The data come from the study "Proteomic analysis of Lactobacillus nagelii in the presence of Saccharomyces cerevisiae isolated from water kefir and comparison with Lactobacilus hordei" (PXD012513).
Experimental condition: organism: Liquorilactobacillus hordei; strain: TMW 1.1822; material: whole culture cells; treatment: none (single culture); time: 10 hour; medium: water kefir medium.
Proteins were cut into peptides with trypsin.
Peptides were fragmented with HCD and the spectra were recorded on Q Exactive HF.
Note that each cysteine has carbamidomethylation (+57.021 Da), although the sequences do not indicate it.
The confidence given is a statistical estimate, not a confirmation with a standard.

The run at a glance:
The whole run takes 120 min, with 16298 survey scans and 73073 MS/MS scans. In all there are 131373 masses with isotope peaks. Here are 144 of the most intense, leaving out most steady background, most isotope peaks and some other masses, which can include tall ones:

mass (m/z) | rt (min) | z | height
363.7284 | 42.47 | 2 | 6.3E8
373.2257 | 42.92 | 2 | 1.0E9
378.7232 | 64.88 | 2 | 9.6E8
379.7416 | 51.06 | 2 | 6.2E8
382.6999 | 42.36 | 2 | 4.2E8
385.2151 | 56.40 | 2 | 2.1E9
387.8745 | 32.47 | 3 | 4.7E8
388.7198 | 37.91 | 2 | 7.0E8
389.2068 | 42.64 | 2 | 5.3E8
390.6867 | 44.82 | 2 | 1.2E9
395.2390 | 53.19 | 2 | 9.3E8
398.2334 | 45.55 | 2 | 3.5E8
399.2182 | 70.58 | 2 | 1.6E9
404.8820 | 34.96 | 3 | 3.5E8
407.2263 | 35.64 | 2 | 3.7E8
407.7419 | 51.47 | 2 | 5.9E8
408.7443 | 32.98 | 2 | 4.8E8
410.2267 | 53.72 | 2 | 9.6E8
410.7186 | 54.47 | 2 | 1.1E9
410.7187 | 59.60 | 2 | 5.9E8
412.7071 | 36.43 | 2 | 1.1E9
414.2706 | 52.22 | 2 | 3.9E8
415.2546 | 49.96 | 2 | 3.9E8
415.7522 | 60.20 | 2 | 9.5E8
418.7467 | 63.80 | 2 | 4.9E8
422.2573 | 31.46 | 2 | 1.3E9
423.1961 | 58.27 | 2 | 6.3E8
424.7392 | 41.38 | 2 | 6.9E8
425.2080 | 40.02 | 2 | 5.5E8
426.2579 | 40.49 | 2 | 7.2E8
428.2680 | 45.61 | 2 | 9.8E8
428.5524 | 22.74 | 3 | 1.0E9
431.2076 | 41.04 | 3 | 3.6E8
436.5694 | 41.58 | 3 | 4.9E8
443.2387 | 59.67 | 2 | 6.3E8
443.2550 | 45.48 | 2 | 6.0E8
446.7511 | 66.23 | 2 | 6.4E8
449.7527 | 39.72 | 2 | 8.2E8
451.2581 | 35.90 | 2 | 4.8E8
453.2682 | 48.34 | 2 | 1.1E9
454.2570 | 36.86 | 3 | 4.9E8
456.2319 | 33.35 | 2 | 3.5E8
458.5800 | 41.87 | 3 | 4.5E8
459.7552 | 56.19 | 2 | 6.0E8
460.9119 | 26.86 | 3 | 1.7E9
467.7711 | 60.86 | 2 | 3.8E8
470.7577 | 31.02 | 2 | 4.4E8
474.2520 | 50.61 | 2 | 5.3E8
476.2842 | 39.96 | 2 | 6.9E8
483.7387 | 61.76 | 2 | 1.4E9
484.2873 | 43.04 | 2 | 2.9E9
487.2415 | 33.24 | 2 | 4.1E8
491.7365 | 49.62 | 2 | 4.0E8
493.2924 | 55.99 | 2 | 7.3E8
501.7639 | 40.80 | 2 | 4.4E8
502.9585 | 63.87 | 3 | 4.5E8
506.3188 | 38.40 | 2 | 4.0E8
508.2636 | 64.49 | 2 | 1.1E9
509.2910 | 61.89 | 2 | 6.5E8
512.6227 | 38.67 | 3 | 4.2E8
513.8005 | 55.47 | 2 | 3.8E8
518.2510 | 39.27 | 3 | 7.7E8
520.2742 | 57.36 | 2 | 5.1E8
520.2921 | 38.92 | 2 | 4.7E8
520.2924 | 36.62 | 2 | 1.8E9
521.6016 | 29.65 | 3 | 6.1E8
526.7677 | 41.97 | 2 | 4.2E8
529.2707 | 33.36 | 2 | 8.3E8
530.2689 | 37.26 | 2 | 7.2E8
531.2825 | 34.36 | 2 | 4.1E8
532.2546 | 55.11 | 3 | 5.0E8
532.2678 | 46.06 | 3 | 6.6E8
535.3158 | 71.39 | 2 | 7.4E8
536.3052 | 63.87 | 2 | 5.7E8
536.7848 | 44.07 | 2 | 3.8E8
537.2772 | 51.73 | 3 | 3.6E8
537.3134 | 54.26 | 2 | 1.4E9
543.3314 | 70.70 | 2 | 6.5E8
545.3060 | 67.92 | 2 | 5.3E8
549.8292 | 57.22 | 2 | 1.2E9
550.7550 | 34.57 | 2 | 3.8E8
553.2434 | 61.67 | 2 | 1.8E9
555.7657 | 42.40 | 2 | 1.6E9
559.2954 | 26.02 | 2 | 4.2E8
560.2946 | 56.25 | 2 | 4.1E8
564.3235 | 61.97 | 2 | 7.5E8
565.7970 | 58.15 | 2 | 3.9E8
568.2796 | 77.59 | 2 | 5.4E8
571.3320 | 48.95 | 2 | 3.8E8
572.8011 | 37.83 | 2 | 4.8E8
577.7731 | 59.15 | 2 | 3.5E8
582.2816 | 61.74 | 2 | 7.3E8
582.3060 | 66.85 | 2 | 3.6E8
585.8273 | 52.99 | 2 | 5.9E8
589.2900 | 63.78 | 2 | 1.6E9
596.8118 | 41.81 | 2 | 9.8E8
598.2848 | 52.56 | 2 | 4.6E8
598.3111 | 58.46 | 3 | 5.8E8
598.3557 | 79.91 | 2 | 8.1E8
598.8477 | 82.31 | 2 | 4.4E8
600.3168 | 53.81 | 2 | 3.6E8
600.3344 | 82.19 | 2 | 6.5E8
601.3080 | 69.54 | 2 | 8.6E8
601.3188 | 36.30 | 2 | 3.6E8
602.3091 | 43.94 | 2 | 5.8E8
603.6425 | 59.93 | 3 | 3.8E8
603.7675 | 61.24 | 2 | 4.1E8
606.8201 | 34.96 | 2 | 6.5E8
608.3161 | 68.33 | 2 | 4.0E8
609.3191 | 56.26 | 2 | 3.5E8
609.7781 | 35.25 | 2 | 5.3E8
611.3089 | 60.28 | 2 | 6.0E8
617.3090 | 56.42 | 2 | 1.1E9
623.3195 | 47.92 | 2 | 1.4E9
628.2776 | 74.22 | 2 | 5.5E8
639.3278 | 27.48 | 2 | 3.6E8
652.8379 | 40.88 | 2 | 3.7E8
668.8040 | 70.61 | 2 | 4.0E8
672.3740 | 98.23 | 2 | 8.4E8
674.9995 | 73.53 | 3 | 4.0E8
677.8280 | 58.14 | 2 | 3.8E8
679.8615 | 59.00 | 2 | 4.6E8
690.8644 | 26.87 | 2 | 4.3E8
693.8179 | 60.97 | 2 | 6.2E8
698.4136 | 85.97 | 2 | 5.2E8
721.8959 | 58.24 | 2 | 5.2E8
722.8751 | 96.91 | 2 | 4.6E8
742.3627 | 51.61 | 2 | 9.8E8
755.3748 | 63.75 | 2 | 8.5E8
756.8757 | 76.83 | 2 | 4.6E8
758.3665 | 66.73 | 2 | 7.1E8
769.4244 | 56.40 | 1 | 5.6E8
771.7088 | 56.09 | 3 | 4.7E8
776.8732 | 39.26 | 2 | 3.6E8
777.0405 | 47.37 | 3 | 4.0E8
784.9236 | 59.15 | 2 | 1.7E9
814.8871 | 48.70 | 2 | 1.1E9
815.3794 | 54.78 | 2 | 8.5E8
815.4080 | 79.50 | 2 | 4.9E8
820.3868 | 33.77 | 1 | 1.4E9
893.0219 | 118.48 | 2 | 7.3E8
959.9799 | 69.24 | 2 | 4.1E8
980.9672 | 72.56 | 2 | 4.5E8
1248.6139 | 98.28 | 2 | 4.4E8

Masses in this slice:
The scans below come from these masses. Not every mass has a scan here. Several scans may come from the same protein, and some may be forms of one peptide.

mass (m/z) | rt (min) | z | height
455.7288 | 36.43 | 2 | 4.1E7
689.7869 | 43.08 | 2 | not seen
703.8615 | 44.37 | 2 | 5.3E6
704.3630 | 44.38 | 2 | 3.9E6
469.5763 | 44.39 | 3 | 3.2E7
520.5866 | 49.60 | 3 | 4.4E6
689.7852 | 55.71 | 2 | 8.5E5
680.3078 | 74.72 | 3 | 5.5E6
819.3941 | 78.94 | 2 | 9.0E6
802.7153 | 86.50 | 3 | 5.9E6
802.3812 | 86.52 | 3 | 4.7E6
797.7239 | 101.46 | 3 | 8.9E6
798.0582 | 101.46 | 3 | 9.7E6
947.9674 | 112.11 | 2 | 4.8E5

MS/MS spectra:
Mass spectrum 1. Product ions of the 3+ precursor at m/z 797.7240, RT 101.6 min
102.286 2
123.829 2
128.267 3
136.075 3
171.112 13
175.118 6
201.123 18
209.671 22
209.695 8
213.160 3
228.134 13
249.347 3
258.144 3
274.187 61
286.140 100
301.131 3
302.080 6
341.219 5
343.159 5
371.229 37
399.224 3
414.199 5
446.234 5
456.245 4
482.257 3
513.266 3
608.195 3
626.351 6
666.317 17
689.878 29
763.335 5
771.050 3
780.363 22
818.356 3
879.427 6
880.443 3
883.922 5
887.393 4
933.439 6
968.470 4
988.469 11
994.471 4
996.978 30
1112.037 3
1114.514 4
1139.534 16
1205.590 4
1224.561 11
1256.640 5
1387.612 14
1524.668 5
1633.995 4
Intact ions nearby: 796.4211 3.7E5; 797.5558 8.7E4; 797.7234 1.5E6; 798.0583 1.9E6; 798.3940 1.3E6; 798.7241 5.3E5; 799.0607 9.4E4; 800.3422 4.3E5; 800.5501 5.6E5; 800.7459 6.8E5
Fragment annotation:
175.118: y_1+
274.187: y_2+
446.234: y_4+
666.317: y_6+
780.363: y_7+
879.427: y_8+
1224.561: y_11+
1387.612: y_12+
1524.668: y_13+
968.470: y_17++
996.978: y_18++
1139.534: y_21++
171.112: b_2+
286.140: b_3+
399.224: b_4+
456.245: b_5+
626.351: b_7+
763.335: y_7-NH3+
818.356: y_14-NH3++
988.469: y_18-NH3++
258.144: a_3+
371.229: a_4+
213.160: VI internal
228.134: GAV internal
301.131: HY internal
341.219: VIQ internal
343.159: GDIG internal
136.075: imm. Y
Top hit: IGDIGAVIQHYTEDVNGYGDVR - secure
Source protein: Methionine aminopeptidase (map, A0A3Q8CDX8, Liquorilactobacillus hordei)

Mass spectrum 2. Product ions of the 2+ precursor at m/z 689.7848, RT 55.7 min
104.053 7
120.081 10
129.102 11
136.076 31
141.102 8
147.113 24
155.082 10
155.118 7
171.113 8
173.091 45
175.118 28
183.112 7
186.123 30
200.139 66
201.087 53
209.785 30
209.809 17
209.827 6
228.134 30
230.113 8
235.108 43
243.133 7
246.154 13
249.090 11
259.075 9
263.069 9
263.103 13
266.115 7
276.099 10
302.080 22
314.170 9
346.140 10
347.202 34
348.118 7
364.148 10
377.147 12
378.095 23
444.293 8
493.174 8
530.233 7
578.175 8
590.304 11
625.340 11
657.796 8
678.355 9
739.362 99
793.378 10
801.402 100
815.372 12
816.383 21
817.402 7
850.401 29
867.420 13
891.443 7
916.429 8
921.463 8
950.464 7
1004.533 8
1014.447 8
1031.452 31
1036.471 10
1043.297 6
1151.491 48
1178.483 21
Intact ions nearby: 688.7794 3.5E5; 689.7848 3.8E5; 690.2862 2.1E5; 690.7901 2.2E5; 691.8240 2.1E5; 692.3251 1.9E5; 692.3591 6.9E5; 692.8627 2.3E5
Fragment annotation:
175.118: y_1+
246.154: y_2+
347.202: y_3+
590.304: y_5+
801.402: y_7+
916.429: y_8+
1031.452: y_9+
1178.483: y_10+
201.087: b_2+
348.118: b_3+
578.175: b_5+
173.091: a_2+
378.095: M[Oxidation]DD internal
104.053: imm. M
Top hit: AEM[Oxidation]DDPNGWTAR - secure
Source protein: Methionine aminopeptidase (map, A0A3Q8CDX8, Liquorilactobacillus hordei)
Likely interfering peptide: DFTM[Oxidation]QPSGSTYK/2 at m/z 689.30, with y_1+ 147.113, b_2+ 263.103, b_3+ 364.148, y_7+ 739.362, y_8+ 867.420, y_9+ 1014.447

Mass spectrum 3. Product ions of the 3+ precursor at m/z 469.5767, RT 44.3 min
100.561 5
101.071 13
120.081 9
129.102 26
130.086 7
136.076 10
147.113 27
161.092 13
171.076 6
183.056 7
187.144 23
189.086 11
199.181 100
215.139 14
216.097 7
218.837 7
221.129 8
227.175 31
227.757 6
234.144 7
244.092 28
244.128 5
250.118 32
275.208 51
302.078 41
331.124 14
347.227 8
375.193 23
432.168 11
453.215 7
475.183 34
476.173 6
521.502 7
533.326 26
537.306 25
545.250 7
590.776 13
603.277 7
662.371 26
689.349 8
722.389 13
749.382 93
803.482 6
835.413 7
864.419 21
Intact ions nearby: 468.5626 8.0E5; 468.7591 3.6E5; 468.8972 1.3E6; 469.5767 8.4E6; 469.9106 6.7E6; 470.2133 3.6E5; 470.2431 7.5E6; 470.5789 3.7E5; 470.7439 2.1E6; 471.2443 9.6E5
Fragment annotation:
147.113: y_1+
275.208: y_2+
537.306: y_4+
749.382: y_6+
375.193: y_6++
864.419: y_7+
590.776: y_10++
227.175: b_2+
129.102: y_1-H2O+
130.086: y_1-NH3+
199.181: a_2+
161.092: TS-CO internal
171.076: TS-H2O internal
187.144: LT-CO internal
189.086: TS internal
215.139: LT internal
216.097: SQ internal
244.092: QD internal
244.128: DK internal
331.124: SQD internal
475.183: DPDF internal
603.277: PDFDK internal
101.071: imm. Q
120.081: imm. F
Top hit: ILTSQDPDFDKK - secure
Source protein: Methionine aminopeptidase (map, A0A3Q8CDX8, Liquorilactobacillus hordei)

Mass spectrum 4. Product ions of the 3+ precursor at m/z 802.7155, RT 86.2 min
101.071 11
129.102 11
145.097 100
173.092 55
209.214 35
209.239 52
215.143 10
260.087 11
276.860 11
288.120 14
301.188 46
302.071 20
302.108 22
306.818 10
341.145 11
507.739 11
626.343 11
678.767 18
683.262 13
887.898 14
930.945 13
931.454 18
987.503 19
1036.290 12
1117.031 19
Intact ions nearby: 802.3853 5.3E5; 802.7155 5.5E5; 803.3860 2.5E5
Fragment annotation:
301.188: y_3+
1117.031: y_20++
173.092: b_2+
288.120: b_3+
930.945: b_17++
129.102: y_1-H2O+
145.097: a_2+
260.087: DGS internal
101.071: imm. Q
931.454: b_17++ isotope
Top hit: TADGSLSCQFEHTIVITEDGPK selected as M+1 - uncertain
Source protein: Methionine aminopeptidase (map, A0A3Q8CDX8, Liquorilactobacillus hordei), if the peptide is right

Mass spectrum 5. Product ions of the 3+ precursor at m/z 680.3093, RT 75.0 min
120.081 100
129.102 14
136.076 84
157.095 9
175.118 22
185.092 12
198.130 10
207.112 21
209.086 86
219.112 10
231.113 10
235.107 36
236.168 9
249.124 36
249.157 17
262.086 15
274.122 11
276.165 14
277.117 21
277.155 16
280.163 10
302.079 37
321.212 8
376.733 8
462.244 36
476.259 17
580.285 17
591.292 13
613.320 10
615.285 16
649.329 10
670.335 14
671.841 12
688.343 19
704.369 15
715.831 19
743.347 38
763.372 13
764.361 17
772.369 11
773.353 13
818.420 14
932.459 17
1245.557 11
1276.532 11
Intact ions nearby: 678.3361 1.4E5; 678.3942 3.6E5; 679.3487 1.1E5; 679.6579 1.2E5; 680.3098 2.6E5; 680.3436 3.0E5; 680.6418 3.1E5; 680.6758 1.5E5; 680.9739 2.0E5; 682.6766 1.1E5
Fragment annotation:
175.118: y_1+
476.259: y_4+
613.320: y_5+
773.353: y_6+
715.831: y_12++
772.369: y_13++
235.107: b_2+
763.372: y_13-H2O++
207.112: a_2+
120.081: imm. F
136.076: imm. Y
Top hit: YATCISVNDEICHGFPR - probable
Source protein: Methionine aminopeptidase (map, A0A3Q8CDX8, Liquorilactobacillus hordei)

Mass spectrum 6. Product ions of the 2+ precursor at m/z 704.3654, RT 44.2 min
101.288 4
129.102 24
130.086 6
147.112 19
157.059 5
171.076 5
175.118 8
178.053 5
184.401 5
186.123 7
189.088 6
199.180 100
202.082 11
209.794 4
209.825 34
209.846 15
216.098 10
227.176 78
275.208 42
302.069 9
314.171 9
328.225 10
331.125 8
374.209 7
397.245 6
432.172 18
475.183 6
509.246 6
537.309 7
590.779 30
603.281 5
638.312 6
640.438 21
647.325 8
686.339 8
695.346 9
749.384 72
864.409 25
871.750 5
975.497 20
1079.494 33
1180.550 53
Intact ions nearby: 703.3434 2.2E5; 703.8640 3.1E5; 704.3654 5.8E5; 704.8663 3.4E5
Fragment annotation:
147.112: y_1+
275.208: y_2+
537.309: y_4+
749.384: y_6+
864.409: y_7+
1079.494: y_9+
1180.550: y_10+
590.779: y_10++
647.325: y_11++
227.176: b_2+
328.225: b_3+
129.102: y_1-H2O+
130.086: y_1-NH3+
638.312: y_11-H2O++
397.245: b_4-H2O+
199.180: a_2+
695.346: p-NH3++
171.076: TS-H2O internal
189.088: TS internal
216.098: SQ internal
331.125: SQD internal
432.172: TSQD internal
475.183: DPDF internal
603.281: PDFDK internal
Top hit: ILTSQDPDFDKK selected as M+1 - secure
Source protein: Methionine aminopeptidase (map, A0A3Q8CDX8, Liquorilactobacillus hordei)

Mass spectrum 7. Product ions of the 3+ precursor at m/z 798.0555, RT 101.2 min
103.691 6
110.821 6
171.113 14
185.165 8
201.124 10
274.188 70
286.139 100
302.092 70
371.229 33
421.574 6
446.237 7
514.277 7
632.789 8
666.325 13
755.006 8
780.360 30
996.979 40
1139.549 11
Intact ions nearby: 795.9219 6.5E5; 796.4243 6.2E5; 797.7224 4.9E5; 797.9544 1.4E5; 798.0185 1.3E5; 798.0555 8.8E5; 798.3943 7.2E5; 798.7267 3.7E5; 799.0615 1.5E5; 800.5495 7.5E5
Fragment annotation:
274.188: y_2+
446.237: y_4+
666.325: y_6+
780.360: y_7+
996.979: y_18++
1139.549: y_21++
171.113: b_2+
286.139: b_3+
Top hit: IGDIGAVIQHYTEDVNGYGDVR selected as M+1 - probable
Source protein: Methionine aminopeptidase (map, A0A3Q8CDX8, Liquorilactobacillus hordei)

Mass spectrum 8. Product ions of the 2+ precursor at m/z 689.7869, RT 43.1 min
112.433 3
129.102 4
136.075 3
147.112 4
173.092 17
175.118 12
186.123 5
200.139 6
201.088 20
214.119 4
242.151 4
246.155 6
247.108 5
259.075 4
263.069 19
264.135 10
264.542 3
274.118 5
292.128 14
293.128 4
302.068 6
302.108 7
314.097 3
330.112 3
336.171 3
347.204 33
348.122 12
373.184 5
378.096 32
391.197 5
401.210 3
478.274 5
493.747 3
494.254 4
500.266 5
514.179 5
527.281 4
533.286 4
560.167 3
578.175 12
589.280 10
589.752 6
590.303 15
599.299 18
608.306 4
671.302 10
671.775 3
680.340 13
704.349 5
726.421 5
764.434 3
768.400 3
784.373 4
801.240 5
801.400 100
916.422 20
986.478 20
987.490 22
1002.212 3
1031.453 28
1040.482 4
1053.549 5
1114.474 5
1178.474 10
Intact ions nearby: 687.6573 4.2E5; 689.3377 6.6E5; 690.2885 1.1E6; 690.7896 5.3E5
The same precursor as scan 2, but 13 min earlier. Recurring here: scan 2's y_1+, y_2+, y_3+, y_5+, y_7+, y_8+, y_9+ and y_10+.
Fragment annotation:
175.118: y_1+
246.155: y_2+
347.204: y_3+
533.286: y_4+
590.303: y_5+
704.349: y_6+
801.400: y_7+
401.210: y_7++
916.422: y_8+
1031.453: y_9+
1178.474: y_10+
589.752: y_10++
201.088: b_2+
348.122: b_3+
578.175: b_5+
784.373: y_7-NH3+
330.112: b_3-H2O+
514.179: b_5-CH4SO+
560.167: b_5-H2O+
173.092: a_2+
263.069: M[Oxidation]D internal
378.096: M[Oxidation]DD internal
Top hit: AEM[Oxidation]DDPNGWTAR - secure
Source protein: Methionine aminopeptidase (map, A0A3Q8CDX8, Liquorilactobacillus hordei)

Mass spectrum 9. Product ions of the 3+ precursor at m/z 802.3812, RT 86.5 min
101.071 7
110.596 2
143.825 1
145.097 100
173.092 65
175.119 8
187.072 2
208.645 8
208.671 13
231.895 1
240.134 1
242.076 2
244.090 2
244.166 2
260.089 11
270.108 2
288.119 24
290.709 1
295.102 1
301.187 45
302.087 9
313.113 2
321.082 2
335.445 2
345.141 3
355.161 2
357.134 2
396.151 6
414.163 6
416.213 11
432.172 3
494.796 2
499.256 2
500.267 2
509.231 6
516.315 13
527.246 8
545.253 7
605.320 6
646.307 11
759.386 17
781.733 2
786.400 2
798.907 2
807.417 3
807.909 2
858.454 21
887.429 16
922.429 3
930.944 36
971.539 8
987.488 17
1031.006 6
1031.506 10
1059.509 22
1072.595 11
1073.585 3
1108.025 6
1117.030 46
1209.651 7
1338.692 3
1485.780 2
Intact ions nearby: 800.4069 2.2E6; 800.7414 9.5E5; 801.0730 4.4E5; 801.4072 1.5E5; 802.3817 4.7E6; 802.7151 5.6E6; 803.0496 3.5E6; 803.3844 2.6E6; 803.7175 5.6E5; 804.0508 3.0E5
Fragment annotation:
244.166: y_2+
301.187: y_3+
416.213: y_4+
646.307: y_6+
759.386: y_7+
858.454: y_8+
971.539: y_9+
1072.595: y_10+
1209.651: y_11+
605.320: y_11++
1338.692: y_12+
1485.780: y_13+
807.417: y_14++
887.429: y_15++
987.488: y_17++
1031.006: y_18++
1059.509: y_19++
1117.030: y_20++
173.092: b_2+
288.119: b_3+
345.141: b_4+
432.172: b_5+
545.253: b_6+
930.944: b_17++
798.907: y_14-NH3++
1108.025: y_20-H2O++
270.108: b_3-H2O+
414.163: b_5-H2O+
527.246: b_6-H2O+
922.429: b_17-NH3++
145.097: a_2+
187.072: AD internal
242.076: DGS-H2O internal
260.089: DGS internal
101.071: imm. Q
1031.506: y_18++ isotope
Top hit: TADGSLSCQFEHTIVITEDGPK - secure
Source protein: Methionine aminopeptidase (map, A0A3Q8CDX8, Liquorilactobacillus hordei)

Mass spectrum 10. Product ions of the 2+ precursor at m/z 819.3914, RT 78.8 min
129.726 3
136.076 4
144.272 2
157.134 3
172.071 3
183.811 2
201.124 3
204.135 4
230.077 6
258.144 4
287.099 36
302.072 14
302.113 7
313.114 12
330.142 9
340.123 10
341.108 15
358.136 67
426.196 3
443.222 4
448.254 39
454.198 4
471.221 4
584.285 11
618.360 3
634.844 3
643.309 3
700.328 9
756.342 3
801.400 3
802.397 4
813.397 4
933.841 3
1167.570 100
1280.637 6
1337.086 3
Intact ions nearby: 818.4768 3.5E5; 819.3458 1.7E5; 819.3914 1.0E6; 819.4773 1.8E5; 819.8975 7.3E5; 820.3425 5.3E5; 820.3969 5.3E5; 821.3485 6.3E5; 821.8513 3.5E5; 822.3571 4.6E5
Fragment annotation:
643.309: y_5+
700.328: y_6+
1167.570: y_10+
584.285: y_10++
1280.637: y_11+
230.077: b_2+
287.099: b_3+
358.136: b_4+
471.221: b_5+
340.123: b_4-H2O+
341.108: b_4-NH3+
454.198: b_5-NH3+
330.142: a_4+
443.222: a_5+
172.071: NG internal
136.076: imm. Y
Top hit: DNGAIPEQIGFEGYK - probable
Source protein: Methionine aminopeptidase (map, A0A3Q8CDX8, Liquorilactobacillus hordei)

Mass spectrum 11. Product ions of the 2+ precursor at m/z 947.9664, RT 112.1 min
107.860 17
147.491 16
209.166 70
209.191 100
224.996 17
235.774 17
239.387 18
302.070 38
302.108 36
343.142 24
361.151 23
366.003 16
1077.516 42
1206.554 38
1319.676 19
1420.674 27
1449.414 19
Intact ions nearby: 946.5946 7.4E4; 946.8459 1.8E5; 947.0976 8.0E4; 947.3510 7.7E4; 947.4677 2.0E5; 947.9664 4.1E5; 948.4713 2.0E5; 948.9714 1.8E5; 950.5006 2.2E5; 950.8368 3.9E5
Fragment annotation:
1077.516: y_9+
1206.554: y_10+
1420.674: y_12+
361.151: b_4+
343.142: b_4-H2O+
Top hit: AGMTITIEPMINMGTWK selected as M+1 - probable
Source protein: Methionine aminopeptidase (map, A0A3Q8CDX8, Liquorilactobacillus hordei)

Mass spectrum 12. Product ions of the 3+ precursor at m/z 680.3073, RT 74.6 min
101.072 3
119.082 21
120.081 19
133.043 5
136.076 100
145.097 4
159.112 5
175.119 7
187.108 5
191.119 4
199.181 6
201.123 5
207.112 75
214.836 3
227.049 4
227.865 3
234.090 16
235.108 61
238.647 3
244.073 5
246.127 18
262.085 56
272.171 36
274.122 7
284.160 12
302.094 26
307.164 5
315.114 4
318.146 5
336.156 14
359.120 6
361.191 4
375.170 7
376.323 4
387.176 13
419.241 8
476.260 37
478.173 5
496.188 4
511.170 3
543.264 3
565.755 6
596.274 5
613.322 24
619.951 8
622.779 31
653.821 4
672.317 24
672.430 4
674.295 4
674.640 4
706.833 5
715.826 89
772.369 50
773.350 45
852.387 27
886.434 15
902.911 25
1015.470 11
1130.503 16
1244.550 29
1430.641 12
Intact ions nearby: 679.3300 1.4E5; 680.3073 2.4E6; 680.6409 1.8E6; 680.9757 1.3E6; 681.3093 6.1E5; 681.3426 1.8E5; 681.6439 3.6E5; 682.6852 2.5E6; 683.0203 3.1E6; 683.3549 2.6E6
The same precursor as scan 5 and at about the same time. Recurring here: scan 5's b_2+, y_1+, y_4+, y_5+, y_6+, y_12++ and y_13++.
Fragment annotation:
175.119: y_1+
272.171: y_2+
419.241: y_3+
476.260: y_4+
613.322: y_5+
307.164: y_5++
773.350: y_6+
387.176: y_6++
886.434: y_7+
1015.470: y_8+
1130.503: y_9+
565.755: y_9++
1244.550: y_10+
622.779: y_10++
672.317: y_11++
1430.641: y_12+
715.826: y_12++
772.369: y_13++
852.387: y_14++
902.911: y_15++
235.108: b_2+
336.156: b_3+
496.188: b_4+
706.833: y_12-H2O++
318.146: b_3-H2O+
478.173: b_4-H2O+
207.112: a_2+
674.295: p-H2O+++
674.640: p-NH3+++
159.112: SV-CO internal
187.108: SV internal
201.123: IS internal
234.090: TC-CO internal
244.073: TC-H2O internal
246.127: CI-CO internal
262.085: TC internal
274.122: CI internal
359.120: NDE internal
375.170: TCI internal
120.081: imm. F
133.043: imm. C(cam)
136.076: imm. Y
Top hit: YATCISVNDEICHGFPR - secure
Source protein: Methionine aminopeptidase (map, A0A3Q8CDX8, Liquorilactobacillus hordei)

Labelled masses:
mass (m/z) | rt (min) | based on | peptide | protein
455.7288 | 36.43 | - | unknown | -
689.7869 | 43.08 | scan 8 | AEM[Oxidation]DDPNGWTAR | map
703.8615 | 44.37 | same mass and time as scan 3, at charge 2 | ILTSQDPDFDKK | map
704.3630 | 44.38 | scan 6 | ILTSQDPDFDKK selected as M+1 | map
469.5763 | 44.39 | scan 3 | ILTSQDPDFDKK | map
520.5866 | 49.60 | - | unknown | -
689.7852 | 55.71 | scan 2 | AEM[Oxidation]DDPNGWTAR | map
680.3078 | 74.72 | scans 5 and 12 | YATCISVNDEICHGFPR | map
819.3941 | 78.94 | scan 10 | DNGAIPEQIGFEGYK | map
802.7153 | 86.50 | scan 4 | TADGSLSCQFEHTIVITEDGPK selected as M+1 (uncertain) | map, if the peptide is right
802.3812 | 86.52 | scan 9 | TADGSLSCQFEHTIVITEDGPK | map
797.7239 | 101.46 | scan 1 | IGDIGAVIQHYTEDVNGYGDVR | map
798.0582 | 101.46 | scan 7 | IGDIGAVIQHYTEDVNGYGDVR selected as M+1 | map
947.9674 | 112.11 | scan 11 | AGMTITIEPMINMGTWK selected as M+1 | map

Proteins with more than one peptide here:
- Scans 1, 2, 3, 5, 6, 7, 8, 9, 10, 11 and 12: 7 peptides of Methionine aminopeptidase (map, A0A3Q8CDX8, Liquorilactobacillus hordei). These scans cover residues 50-81, 144-165 and 196-258 of its 262 residues. Scan 4 may belong here too.